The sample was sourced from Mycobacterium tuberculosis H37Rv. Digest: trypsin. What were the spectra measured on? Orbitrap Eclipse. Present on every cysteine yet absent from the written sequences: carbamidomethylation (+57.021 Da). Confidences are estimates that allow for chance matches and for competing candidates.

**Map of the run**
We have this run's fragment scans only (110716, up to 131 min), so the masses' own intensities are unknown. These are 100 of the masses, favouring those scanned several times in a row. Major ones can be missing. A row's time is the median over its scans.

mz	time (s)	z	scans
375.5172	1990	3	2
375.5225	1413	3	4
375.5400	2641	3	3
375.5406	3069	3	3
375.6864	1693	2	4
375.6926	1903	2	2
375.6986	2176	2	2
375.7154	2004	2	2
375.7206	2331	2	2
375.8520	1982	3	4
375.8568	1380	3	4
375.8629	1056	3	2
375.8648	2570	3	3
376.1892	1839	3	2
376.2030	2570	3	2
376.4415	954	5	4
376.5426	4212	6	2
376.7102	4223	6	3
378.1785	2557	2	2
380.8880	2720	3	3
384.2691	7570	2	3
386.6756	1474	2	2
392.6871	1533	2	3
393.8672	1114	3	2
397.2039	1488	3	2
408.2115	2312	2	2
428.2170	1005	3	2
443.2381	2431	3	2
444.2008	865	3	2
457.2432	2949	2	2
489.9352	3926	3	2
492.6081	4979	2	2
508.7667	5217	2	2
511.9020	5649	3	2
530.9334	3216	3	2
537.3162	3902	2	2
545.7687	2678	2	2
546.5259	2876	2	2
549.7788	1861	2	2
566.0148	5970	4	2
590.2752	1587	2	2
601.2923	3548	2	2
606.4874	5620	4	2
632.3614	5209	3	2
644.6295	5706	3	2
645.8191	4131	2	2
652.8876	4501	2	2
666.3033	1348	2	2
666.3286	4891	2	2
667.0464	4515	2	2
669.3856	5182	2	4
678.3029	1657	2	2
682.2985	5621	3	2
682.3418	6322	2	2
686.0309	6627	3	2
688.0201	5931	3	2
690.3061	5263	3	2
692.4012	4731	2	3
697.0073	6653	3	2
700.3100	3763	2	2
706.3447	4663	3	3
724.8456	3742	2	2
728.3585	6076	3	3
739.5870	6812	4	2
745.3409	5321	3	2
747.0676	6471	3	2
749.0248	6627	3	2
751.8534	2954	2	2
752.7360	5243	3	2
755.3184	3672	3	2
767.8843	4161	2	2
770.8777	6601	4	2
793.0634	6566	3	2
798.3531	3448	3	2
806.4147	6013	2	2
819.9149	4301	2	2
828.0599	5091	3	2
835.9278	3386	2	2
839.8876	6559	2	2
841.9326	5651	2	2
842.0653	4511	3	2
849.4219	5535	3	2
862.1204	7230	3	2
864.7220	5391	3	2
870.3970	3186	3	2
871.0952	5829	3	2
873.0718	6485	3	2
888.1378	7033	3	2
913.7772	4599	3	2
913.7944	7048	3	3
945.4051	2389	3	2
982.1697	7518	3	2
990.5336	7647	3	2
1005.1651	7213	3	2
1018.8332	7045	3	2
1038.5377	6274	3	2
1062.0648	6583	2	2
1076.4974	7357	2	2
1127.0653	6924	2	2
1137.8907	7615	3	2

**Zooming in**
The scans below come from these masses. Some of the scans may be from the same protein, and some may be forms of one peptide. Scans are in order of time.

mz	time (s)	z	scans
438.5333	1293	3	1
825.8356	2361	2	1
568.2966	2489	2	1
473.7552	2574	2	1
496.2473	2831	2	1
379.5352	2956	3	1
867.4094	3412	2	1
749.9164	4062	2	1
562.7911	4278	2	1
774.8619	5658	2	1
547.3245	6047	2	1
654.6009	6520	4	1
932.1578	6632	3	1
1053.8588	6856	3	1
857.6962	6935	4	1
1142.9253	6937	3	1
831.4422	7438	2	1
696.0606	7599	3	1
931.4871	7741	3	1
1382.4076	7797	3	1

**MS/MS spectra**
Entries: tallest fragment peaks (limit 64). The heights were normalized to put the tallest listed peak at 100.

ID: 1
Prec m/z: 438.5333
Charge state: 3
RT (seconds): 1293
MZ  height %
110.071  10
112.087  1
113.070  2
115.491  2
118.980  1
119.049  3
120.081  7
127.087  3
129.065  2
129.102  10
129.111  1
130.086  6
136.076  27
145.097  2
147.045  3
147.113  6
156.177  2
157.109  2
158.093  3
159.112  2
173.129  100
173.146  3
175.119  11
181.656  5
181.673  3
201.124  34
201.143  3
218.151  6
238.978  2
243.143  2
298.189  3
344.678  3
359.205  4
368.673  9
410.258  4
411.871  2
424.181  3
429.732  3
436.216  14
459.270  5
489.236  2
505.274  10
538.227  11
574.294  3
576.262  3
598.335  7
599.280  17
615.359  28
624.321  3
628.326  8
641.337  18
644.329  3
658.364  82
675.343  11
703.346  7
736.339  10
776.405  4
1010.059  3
Likeliest peptide: no confident match

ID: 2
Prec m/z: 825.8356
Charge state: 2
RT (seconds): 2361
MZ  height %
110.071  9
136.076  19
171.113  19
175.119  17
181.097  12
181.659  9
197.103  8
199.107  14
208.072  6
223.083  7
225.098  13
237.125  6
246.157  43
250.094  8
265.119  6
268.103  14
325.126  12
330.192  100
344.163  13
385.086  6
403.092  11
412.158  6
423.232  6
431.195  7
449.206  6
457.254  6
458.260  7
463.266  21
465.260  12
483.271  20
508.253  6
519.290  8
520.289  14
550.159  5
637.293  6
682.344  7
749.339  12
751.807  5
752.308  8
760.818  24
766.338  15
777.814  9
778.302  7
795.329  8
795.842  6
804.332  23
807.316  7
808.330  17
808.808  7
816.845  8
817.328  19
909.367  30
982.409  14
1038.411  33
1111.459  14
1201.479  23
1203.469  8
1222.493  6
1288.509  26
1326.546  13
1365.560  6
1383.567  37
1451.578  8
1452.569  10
Likeliest peptide: PTYSYECTQCANR via the M+1 peak (prob. 0.90)
Fragment assignments: 136.076 [Y immonium], 171.113 [a2], 175.119 [y1], 181.097 [b2-H2O], 199.107 [b2], 344.163 [b3-H2O], 431.195 [b4-H2O], 449.206 [b4], 749.339 [y6], 909.367 [y7], 1038.411 [y8], 1201.479 [y9], 1288.509 [y10], 1451.578 [y11], 1452.569 [y11 iso1]

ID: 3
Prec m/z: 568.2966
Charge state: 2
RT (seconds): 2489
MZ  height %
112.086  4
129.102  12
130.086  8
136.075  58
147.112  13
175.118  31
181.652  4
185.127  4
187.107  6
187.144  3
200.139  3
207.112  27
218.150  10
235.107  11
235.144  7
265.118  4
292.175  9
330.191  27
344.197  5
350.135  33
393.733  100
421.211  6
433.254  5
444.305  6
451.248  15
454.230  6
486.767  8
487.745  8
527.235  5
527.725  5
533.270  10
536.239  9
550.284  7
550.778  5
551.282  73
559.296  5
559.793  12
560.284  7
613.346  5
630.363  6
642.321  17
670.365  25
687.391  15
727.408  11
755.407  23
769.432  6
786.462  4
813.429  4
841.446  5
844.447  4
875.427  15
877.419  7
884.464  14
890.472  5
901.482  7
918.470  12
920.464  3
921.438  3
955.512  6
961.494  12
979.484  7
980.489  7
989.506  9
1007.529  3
Likeliest peptide: YADVGGELRR (prob. 0.99)
Fragment assignments: 112.086 [R-NH3 immonium], 136.075 [Y immonium], 175.118 [y1], 207.112 [a2], 235.107 [b2], 344.197 [y6(2+)], 350.135 [b3], 393.733 [y7(2+)], 444.305 [y3], 451.248 [y8(2+)], 486.767 [y9(2+)], 559.296 [parent-H2O(2+)], 559.793 [parent-NH3(2+)], 613.346 [y5-NH3], 630.363 [y5], 670.365 [y6-NH3], 687.391 [y6], 769.432 [y7-NH3], 786.462 [y7], 884.464 [y8-NH3], 901.482 [y8], 955.512 [y9-NH3]

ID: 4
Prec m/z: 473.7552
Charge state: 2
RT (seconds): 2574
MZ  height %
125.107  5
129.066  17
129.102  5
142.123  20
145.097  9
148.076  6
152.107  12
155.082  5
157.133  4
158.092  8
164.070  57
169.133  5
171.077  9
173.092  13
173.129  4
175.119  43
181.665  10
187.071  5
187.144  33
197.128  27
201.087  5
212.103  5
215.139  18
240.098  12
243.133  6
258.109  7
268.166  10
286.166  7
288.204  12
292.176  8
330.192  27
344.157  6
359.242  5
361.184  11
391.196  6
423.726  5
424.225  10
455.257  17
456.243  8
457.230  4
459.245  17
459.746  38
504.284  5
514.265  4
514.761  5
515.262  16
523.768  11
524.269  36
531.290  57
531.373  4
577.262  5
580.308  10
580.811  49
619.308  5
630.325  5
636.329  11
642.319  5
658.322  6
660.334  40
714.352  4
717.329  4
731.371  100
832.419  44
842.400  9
Likeliest peptide: LTAEGLGER via the M+1 peak (prob. 0.99)
Fragment assignments: 145.097 [internal-TA-CO], 155.082 [internal-TA-H2O], 158.092 [y1-NH3], 173.092 [internal-TA], 175.119 [y1], 187.071 [internal-EG], 187.144 [a2], 197.128 [b2-H2O], 201.087 [internal-AE], 215.139 [b2], 240.098 [internal-AEG-H2O], 258.109 [internal-AEG], 268.166 [b3-H2O], 344.157 [y3-NH3], 361.184 [y3], 514.265 [y5-NH3], 531.290 [y5], 642.319 [y6-H2O], 660.334 [y6], 731.371 [y7], 832.419 [y8]

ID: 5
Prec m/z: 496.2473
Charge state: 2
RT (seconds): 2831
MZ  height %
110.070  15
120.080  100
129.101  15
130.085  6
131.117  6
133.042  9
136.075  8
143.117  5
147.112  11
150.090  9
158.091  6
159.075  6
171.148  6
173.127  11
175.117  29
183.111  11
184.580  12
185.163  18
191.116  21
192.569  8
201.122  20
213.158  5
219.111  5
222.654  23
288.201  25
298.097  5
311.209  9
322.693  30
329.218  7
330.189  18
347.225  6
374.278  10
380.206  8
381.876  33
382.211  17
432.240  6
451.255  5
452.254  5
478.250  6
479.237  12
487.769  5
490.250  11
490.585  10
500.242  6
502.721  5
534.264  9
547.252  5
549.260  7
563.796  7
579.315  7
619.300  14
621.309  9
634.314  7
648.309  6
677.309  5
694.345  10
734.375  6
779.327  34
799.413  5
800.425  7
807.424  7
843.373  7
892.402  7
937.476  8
Likeliest peptide: VLCTDDLR (prob. 0.99)
Fragment assignments: 133.042 [C(cam) immonium], 158.091 [y1-NH3], 175.117 [y1], 185.163 [a2], 213.158 [b2], 288.201 [y2], 500.242 [y4-H2O], 619.300 [y5], 779.327 [y6]

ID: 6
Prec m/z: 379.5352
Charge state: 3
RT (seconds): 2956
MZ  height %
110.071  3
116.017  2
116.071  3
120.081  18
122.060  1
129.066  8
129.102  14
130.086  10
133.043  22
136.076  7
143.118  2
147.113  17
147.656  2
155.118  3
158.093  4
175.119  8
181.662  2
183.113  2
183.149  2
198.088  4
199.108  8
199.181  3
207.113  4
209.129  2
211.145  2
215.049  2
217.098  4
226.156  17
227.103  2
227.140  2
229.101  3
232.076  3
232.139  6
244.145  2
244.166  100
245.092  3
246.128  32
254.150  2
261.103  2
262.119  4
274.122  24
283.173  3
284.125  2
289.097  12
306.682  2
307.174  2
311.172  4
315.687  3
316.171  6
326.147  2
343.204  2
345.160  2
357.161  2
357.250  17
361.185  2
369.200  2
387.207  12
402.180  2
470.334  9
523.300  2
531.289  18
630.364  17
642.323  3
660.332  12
Likeliest peptide: RYADVGGELR via the M+1 peak (prob. 0.25)
Fragment assignments: 136.076 [Y immonium], 158.093 [y1-NH3], 175.119 [y1], 209.129 [y3(2+)], 306.682 [y6-H2O(2+)], 307.174 [y6-NH3(2+)], 315.687 [y6(2+)], 531.289 [y5], 630.364 [y6]

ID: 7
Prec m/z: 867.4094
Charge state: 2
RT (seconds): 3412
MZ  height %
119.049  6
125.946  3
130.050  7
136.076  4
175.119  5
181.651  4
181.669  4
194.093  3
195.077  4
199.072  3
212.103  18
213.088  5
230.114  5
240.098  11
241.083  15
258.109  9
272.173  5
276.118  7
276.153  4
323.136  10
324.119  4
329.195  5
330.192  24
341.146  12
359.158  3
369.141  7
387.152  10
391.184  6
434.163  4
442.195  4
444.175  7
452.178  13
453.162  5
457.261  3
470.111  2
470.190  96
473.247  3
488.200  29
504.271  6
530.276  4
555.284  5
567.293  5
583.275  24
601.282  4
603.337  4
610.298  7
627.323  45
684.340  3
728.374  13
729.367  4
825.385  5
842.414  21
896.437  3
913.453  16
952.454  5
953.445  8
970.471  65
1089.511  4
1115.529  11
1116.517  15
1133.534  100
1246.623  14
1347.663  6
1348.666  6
Likeliest peptide: [+42.0106]-SEQTIYGANTPGGSGPR (prob. 0.98)
Fragment assignments: 130.050 [b1], 136.076 [Y immonium], 175.119 [y1], 212.103 [internal-PGG], 230.114 [internal-QT], 240.098 [internal-EQ-H2O], 241.083 [b2-H2O], 258.109 [internal-EQ], 272.173 [y2], 329.195 [y3], 359.158 [a3], 369.141 [b3-H2O], 387.152 [b3], 470.190 [b4-H2O], 473.247 [y5], 488.200 [b4], 530.276 [y6], 583.275 [b5-H2O], 601.282 [b5], 610.298 [y7-NH3], 627.323 [y7], 728.374 [y8], 729.367 [y15-H2O(2+)], 825.385 [y9-NH3], 842.414 [y9], 896.437 [y10-NH3], 913.453 [y10], 952.454 [y11-H2O], 953.445 [y11-NH3], 970.471 [y11], 1115.529 [y12-H2O], 1116.517 [y12-NH3], 1133.534 [y12], 1246.623 [y13], 1347.663 [y14], 1348.666 [y14 iso1]

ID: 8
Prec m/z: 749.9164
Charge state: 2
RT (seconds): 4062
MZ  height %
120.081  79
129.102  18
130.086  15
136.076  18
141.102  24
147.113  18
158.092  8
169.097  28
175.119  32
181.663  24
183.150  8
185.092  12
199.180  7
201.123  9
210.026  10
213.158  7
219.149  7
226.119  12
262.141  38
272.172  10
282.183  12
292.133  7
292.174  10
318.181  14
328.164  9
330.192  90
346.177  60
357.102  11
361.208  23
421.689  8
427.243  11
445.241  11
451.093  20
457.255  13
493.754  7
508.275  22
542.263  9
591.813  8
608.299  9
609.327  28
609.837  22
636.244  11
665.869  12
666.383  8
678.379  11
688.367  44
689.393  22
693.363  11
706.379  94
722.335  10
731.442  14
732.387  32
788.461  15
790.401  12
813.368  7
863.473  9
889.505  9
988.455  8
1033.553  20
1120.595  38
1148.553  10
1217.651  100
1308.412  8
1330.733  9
Likeliest peptide: APLPSGSTVSVQISR (prob. 0.99)
Fragment assignments: 141.102 [a2], 158.092 [y1-NH3], 169.097 [b2], 175.119 [y1], 282.183 [b3], 508.275 [y10-H2O(2+)], 609.327 [y12(2+)], 665.869 [y13(2+)], 689.393 [y6], 788.461 [y7], 889.505 [y8], 1120.595 [y11], 1217.651 [y12], 1330.733 [y13]

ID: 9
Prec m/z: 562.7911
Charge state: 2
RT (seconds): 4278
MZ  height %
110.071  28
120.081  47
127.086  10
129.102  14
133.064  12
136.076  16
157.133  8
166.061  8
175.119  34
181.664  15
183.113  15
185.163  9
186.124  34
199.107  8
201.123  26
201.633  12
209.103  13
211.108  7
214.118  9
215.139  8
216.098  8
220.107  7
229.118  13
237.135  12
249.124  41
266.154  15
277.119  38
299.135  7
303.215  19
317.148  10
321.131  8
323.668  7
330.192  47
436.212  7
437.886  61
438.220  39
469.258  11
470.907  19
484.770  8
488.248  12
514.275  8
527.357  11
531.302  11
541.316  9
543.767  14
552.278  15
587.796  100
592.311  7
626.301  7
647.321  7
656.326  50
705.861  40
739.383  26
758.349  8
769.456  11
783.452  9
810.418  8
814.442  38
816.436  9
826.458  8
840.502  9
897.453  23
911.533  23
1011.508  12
Likeliest peptide: LNSAFSFGGPK (prob. 0.90)
Fragment assignments: 120.081 [F immonium], 129.102 [y1-H2O], 211.108 [b2-NH3], 488.248 [y5-NH3], 592.311 [y6], 739.383 [y7], 810.418 [y8], 897.453 [y9], 1011.508 [y10]

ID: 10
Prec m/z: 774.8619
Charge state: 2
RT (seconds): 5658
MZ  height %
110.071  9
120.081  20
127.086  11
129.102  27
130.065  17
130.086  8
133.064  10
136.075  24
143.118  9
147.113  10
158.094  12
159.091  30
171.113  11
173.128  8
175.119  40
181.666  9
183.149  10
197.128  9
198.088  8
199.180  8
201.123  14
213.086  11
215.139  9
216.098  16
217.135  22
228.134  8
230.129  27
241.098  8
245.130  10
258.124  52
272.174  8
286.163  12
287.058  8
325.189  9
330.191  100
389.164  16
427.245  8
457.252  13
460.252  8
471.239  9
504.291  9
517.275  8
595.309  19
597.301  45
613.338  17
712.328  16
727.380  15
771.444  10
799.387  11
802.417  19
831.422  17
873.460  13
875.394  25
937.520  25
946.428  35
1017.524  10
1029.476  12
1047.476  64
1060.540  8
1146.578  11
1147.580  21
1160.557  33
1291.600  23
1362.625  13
Likeliest peptide: WAMLTAYDYSTAR (prob. 0.99)
Fragment assignments: 136.075 [Y immonium], 158.094 [y1-NH3], 159.091 [W immonium], 175.119 [y1], 197.128 [internal-LT-H2O], 215.139 [internal-LT], 230.129 [a2], 245.130 [internal-ML], 258.124 [b2], 389.164 [b3], 597.301 [y5], 712.328 [y6], 875.394 [y7], 946.428 [y8], 1029.476 [y9-H2O], 1047.476 [y9], 1160.557 [y10], 1291.600 [y11], 1362.625 [y12]

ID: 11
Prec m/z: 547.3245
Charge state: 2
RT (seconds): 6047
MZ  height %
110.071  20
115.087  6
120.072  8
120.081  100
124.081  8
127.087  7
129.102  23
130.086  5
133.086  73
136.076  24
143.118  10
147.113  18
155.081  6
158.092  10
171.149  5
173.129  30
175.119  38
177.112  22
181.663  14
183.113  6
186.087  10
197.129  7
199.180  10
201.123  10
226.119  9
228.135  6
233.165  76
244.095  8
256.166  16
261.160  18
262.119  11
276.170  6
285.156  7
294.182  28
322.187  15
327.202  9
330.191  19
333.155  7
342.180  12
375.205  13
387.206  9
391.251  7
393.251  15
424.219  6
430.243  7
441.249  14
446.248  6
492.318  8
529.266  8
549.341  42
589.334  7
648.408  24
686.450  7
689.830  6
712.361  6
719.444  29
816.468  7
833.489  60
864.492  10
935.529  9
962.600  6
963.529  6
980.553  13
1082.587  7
Likeliest peptide: LFNAVGVVFK (prob. 0.99)
Fragment assignments: 120.081 [F immonium], 129.102 [y1-H2O], 130.086 [y1-NH3], 147.113 [y1], 158.092 [internal-NA-CO], 186.087 [internal-NA], 228.135 [internal-AVG], 233.165 [a2], 256.166 [internal-VGV], 261.160 [b2], 262.119 [internal-FN], 276.170 [y2-H2O], 285.156 [internal-NAV], 294.182 [y2], 327.202 [internal-AVGV], 333.155 [internal-FNA], 342.180 [internal-NAVG], 375.205 [b3], 393.251 [y3], 492.318 [y4], 549.341 [y5], 648.408 [y6], 719.444 [y7], 816.468 [y8-NH3], 833.489 [y8], 963.529 [y9-NH3], 980.553 [y9]

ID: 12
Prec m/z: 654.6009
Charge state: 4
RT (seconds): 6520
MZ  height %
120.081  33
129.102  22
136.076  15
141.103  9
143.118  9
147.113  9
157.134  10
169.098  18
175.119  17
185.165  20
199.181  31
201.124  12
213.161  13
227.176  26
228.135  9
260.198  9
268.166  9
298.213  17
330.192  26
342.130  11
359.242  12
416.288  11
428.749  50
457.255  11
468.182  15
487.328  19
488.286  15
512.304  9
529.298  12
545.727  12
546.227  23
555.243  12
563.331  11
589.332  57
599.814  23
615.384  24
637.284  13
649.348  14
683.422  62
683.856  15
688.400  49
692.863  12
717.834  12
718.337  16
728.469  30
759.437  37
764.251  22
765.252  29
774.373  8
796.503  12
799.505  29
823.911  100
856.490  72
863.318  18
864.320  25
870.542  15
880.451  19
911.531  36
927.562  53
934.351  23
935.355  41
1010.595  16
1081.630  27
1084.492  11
Likeliest peptide: IVAAAHPHLQCVSFDLPAVTEIAR (prob. 0.99)
Fragment assignments: 120.081 [F immonium], 175.119 [y1], 185.165 [a2], 213.161 [b2], 268.166 [internal-PAV], 359.242 [y3], 428.749 [y8(2+)], 488.286 [y4], 563.331 [b6], 589.332 [y5], 599.814 [b11(2+)], 649.348 [b12(2+)], 683.856 [b13-H2O(2+)], 688.400 [y6], 692.863 [b13(2+)], 759.437 [y7], 823.911 [b15(2+)], 856.490 [y8], 880.451 [b16(2+)]

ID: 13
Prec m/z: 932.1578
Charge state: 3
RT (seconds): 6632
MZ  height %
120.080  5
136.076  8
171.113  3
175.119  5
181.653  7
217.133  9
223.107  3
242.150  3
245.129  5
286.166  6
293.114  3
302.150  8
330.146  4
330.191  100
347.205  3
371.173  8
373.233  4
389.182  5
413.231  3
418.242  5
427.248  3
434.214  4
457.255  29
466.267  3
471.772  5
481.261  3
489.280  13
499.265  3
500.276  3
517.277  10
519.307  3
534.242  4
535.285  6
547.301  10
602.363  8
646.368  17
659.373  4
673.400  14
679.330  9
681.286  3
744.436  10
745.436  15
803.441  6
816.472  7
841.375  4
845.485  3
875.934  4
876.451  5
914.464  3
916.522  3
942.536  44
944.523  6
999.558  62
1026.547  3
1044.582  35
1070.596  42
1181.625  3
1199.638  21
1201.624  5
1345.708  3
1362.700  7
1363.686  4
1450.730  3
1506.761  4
Likeliest peptide: GAPHALVVADLPFGSYEAGPTAALAAATR (prob. 0.99)
Fragment assignments: 120.080 [F immonium], 136.076 [Y immonium], 171.113 [internal-VA], 175.119 [y1], 217.133 [internal-PF-CO], 245.129 [internal-PF], 293.114 [internal-YE], 302.150 [internal-PFG], 347.205 [y3], 389.182 [internal-PFGS], 418.242 [y4], 434.214 [b5], 471.772 [y10(2+)], 489.280 [y5], 519.307 [a6], 547.301 [b6], 602.363 [y6], 646.368 [b7], 673.400 [y7], 681.286 [internal-PFGSYE], 744.436 [y8], 745.436 [b8], 816.472 [b9], 845.485 [y9], 875.934 [y18(2+)], 942.536 [y10], 999.558 [y11], 1044.582 [b11], 1070.596 [y12], 1181.625 [y13-H2O], 1199.638 [y13], 1362.700 [y14], 1506.761 [y16]

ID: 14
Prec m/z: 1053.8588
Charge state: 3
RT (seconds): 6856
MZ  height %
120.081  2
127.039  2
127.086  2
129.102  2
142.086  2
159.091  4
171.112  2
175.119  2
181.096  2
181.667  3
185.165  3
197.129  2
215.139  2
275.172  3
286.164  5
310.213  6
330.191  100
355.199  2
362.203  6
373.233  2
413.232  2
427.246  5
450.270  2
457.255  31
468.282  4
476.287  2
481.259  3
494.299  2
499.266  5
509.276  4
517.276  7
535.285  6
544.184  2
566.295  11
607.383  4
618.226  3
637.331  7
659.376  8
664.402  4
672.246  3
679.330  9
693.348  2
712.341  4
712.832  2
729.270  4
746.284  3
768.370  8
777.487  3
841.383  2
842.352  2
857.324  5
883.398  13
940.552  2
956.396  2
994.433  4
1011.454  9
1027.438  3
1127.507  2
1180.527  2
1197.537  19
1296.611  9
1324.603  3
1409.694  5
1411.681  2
Likeliest peptide: LTIPTVGIGAGPNCDGQVLVWQDMAGFSGAK (prob. 0.90)
Fragment assignments: 120.081 [F immonium], 129.102 [y1-H2O], 159.091 [W immonium], 197.129 [b2-H2O], 215.139 [b2], 275.172 [y3], 310.213 [b3-H2O], 355.199 [internal-PTVG], 362.203 [y4], 468.282 [internal-PTVGI], 509.276 [y5], 544.184 [internal-PNCDG], 566.295 [y6], 607.383 [b6-H2O], 637.331 [y7], 664.402 [b7-H2O], 768.370 [y8], 777.487 [b8-H2O], 883.398 [y9], 994.433 [y10-NH3], 1011.454 [y10], 1197.537 [y11], 1296.611 [y12], 1409.694 [y13]

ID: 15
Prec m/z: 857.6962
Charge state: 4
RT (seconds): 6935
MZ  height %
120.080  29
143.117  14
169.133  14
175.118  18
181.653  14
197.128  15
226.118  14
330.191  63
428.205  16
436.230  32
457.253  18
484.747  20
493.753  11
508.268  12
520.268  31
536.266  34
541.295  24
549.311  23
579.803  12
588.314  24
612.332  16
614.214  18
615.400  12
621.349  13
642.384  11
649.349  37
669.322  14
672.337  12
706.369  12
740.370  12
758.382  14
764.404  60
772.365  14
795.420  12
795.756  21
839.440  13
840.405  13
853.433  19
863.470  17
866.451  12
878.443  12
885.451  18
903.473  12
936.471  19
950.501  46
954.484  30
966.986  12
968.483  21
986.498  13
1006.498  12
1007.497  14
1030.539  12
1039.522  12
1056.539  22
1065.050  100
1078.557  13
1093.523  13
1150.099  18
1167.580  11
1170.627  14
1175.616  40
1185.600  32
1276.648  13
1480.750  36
Likeliest peptide: VAEQIACLTAAGIPVMAHIGFTPQSVNTLGGFR via the M+1 peak (prob. 0.99)
Fragment assignments: 120.080 [F immonium], 143.117 [a2], 169.133 [internal-PV-CO], 175.118 [y1], 197.128 [internal-PV], 226.118 [internal-PQ], 436.230 [y4], 536.266 [internal-PVMAH], 541.295 [b5], 549.311 [y5], 579.803 [y11-NH3(2+)], 588.314 [y11(2+)], 612.332 [b6], 649.349 [internal-PVMAHI], 764.404 [y7], 772.365 [b7], 863.470 [y8], 885.451 [b8], 950.501 [y9], 966.986 [y18(2+)], 968.483 [b9-H2O], 986.498 [b9], 1039.522 [b10-H2O], 1056.539 [y20-NH3(2+)], 1065.050 [y20(2+)], 1078.557 [y10], 1150.099 [y22(2+)], 1167.580 [b12-H2O], 1175.616 [y11], 1185.600 [b12], 1276.648 [y12], 1480.750 [y14]

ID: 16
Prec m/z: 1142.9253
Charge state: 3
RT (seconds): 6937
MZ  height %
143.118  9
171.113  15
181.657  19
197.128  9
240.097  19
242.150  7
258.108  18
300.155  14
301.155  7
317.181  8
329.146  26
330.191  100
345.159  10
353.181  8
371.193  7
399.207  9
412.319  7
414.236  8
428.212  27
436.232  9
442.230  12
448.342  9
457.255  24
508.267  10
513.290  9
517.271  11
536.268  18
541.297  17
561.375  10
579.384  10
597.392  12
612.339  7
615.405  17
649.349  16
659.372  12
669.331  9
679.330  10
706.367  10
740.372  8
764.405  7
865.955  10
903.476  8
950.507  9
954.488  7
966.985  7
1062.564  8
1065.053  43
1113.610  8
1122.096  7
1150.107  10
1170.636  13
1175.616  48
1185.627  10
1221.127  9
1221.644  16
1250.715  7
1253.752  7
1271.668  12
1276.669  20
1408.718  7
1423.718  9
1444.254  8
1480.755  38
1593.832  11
Likeliest peptide: VAEQIACLTAAGIPVMAHIGFTPQSVNTLGGFR (prob. 0.99)
Fragment assignments: 143.118 [a2], 171.113 [b2], 242.150 [internal-AGI], 300.155 [b3], 329.146 [internal-AEQ], 345.159 [internal-IAC], 353.181 [internal-EQI-H2O], 371.193 [internal-EQI], 399.207 [internal-PVMA], 428.212 [b4], 436.232 [y4], 442.230 [internal-AEQI], 536.268 [internal-PVMAH], 541.297 [b5], 612.339 [b6], 649.349 [internal-PVMAHI], 764.405 [y7], 865.955 [y16(2+)], 950.507 [y9], 966.985 [y18(2+)], 1065.053 [y20(2+)], 1150.107 [y22(2+)], 1175.616 [y11], 1185.627 [y23(2+)], 1221.127 [y24(2+)], 1271.668 [y25(2+)], 1276.669 [y12], 1423.718 [y13], 1480.755 [y14], 1593.832 [y15]

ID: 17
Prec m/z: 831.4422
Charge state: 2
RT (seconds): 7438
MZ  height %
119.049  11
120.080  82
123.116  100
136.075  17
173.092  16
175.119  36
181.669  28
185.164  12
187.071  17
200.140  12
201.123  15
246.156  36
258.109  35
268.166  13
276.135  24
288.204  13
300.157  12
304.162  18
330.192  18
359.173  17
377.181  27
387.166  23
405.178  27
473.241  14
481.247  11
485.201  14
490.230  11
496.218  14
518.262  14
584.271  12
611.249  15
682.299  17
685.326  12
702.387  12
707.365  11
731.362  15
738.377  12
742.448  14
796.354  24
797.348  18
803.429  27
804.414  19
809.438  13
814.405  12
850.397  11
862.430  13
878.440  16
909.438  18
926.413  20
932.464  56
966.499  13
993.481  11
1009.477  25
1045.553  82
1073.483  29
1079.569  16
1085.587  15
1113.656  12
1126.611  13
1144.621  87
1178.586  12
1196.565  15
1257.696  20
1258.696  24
Likeliest peptide: EGAFIVIETLIDDAR (prob. 0.99)
Fragment assignments: 120.080 [F immonium], 175.119 [y1], 187.071 [b2], 246.156 [y2], 258.109 [b3], 276.135 [internal-GAF], 377.181 [a4], 387.166 [b4-H2O], 405.178 [b4], 518.262 [b5], 702.387 [y6], 803.429 [y7], 932.464 [y8], 1045.553 [y9], 1126.611 [y10-H2O], 1144.621 [y10], 1257.696 [y11], 1258.696 [y11 iso1]

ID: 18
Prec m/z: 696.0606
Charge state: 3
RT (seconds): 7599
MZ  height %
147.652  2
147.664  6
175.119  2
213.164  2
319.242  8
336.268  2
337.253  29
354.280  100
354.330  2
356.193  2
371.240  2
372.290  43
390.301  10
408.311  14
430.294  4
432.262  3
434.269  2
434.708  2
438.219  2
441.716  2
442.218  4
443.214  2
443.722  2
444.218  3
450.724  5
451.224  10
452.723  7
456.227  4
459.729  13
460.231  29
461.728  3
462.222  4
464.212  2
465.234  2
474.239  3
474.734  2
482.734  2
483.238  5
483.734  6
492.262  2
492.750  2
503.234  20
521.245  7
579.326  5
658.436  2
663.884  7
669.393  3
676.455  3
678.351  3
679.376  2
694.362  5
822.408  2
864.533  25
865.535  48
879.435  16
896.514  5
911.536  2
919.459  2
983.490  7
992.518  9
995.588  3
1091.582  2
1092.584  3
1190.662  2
Likeliest peptide: VTGIGQLVQVVLGQDFSAVR (prob. 0.90)
Fragment assignments: 175.119 [y1], 432.262 [y4], 579.326 [y5], 669.393 [b7], 694.362 [y6], 822.408 [y7], 879.435 [y8], 896.514 [b9], 992.518 [y9], 995.588 [b10], 1091.582 [y10], 1092.584 [y10 iso1], 1190.662 [y11]

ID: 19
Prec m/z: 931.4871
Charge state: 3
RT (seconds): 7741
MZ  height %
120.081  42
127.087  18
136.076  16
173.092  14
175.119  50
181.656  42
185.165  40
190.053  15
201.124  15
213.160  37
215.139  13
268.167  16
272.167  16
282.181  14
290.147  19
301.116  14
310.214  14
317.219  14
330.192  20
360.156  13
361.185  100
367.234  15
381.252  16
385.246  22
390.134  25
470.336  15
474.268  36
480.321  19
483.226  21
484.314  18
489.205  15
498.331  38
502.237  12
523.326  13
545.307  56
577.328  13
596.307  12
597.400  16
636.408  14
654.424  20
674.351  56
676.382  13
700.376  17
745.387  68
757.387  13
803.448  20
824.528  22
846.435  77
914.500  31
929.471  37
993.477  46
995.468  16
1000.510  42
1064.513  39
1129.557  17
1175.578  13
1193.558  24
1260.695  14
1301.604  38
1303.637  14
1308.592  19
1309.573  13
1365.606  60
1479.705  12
Likeliest peptide: VLLTAVGLGLFTELGDEAM[+15.9949]TAEAIADR (prob. 0.99)
Fragment assignments: 120.081 [F immonium], 173.092 [internal-TA], 175.119 [y1], 185.165 [a2], 213.160 [b2], 215.139 [internal-LT], 290.147 [y2], 361.185 [y3], 385.246 [internal-LTAV], 470.336 [a5], 474.268 [y4], 480.321 [b5-H2O], 498.331 [b5], 545.307 [y5], 597.400 [b6], 636.408 [b7-H2O], 654.424 [b7], 674.351 [y6], 745.387 [y7], 824.528 [b9], 846.435 [y8], 929.471 [y9-CH4SO], 993.477 [y9], 1000.510 [y10-CH4SO], 1064.513 [y10], 1129.557 [y11-CH4SO], 1193.558 [y11], 1301.604 [y13-CH4SO], 1308.592 [y12], 1365.606 [y13]

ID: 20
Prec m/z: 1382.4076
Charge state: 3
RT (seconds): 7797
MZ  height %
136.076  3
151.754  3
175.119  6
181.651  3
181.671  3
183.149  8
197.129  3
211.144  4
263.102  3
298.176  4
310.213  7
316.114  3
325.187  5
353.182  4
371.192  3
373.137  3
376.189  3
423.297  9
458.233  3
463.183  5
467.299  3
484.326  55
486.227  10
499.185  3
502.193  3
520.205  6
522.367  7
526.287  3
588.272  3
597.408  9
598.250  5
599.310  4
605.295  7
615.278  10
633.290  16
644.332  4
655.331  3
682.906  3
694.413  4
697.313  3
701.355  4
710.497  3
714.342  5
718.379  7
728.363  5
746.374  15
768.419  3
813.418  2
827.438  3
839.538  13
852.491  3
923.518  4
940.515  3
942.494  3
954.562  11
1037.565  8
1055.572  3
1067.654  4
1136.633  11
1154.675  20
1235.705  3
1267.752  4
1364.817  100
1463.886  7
Likeliest peptide: IFDEAGIPVLLVGDSAANVVYGYDTTVPISIDELIPLVR via the M+1 peak (prob. 0.75); else IFDEAGIPVLLVGDSAAN[+0.9840]VVYGYDTTVPISIDELIPLVR (prob. 0.10)
Deamidation and a 13C precursor both add about 1 Da.
Fragment assignments, taking the likeliest candidate: 136.076 [Y immonium], 175.119 [y1], 183.149 [internal-IP-CO], 197.129 [internal-PV], 211.144 [internal-IP], 263.102 [internal-FD], 298.176 [internal-TVP], 310.213 [internal-IPV], 316.114 [internal-DEA], 371.192 [internal-EAGI], 373.137 [internal-DEAG], 376.189 [b3], 423.297 [internal-IPVL], 463.183 [internal-FDEA], 467.299 [y4-NH3], 484.326 [y4], 499.185 [internal-YGYD], 522.367 [internal-PVLLV], 526.287 [internal-PISID], 597.408 [y5], 605.295 [a6], 615.278 [b6-H2O], 633.290 [b6], 655.331 [internal-PISIDE], 682.906 [y12(2+)], 710.497 [y6], 718.379 [a7], 728.363 [b7-H2O], 746.374 [b7], 839.538 [y7], 942.494 [b9], 954.562 [y8], 1037.565 [b10-H2O], 1055.572 [b10], 1067.654 [y9], 1154.675 [y10], 1364.817 [y12], 1463.886 [y13]

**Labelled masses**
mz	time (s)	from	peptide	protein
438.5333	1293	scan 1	unknown	-
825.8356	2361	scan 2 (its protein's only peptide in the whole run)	PTYSYECTQCANR via the M+1 peak	Conserved serine rich protein (O05574) (rests on one peptide)
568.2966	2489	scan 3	YADVGGELRR	panB
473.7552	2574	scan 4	LTAEGLGER via the M+1 peak	tcmO
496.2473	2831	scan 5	VLCTDDLR	ctpH
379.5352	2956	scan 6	RYADVGGELR via the M+1 peak (only a guess)	panB, if the peptide is right
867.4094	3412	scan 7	[+42.0106]-SEQTIYGANTPGGSGPR	panB
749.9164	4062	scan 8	APLPSGSTVSVQISR	Conserved protein (I6WZI4)
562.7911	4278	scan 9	LNSAFSFGGPK	Conserved protein (I6WZI4)
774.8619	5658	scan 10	WAMLTAYDYSTAR	panB
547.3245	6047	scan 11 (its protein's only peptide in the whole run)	LFNAVGVVFK	Conserved serine rich protein (O05574) (rests on one peptide)
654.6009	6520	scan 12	IVAAAHPHLQCVSFDLPAVTEIAR	tcmO
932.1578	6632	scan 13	GAPHALVVADLPFGSYEAGPTAALAAATR	panB
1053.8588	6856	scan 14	LTIPTVGIGAGPNCDGQVLVWQDMAGFSGAK	panB
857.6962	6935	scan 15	VAEQIACLTAAGIPVMAHIGFTPQSVNTLGGFR via the M+1 peak	panB
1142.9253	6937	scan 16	VAEQIACLTAAGIPVMAHIGFTPQSVNTLGGFR	panB
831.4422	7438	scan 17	EGAFIVIETLIDDAR	tcmO
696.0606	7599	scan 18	VTGIGQLVQVVLGQDFSAVR	Conserved protein (I6WZI4)
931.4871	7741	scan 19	VLLTAVGLGLFTELGDEAM[+15.9949]TAEAIADR	tcmO
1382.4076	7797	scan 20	IFDEAGIPVLLVGDSAANVVYGYDTTVPISIDELIPLVR via the M+1 peak (uncertain)	panB

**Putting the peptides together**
- Scans 2 and 11: 2 peptides of Conserved serine rich protein (Rv0991c, O05574). These scans cover residues 2-14 and 39-48 of its 110 residues.
- Scans 3, 7, 10, 13, 14, 15, 16 and 20: 7 peptides of 3-methyl-2-oxobutanoate hydroxymethyltransferase (panB, P9WIL7). These scans cover residues 2-18, 36-87, 92-120, 138-170, 213-243 and 251-260 of its 281 residues. Scan 6 may belong here too.
- Scans 4, 12, 17 and 19: 4 peptides of Tetracenpmycin polyketide synthesis 8-o-methyltransferase (tcmO, A0A654ZTH5). These scans cover residues 21-47, 189-212, 215-223 and 270-284 of its 340 residues.
- Scans 8, 9 and 18: 3 peptides of Conserved protein (Rv0822c, I6WZI4). These scans cover residues 318-328 and 626-660 of its 684 residues.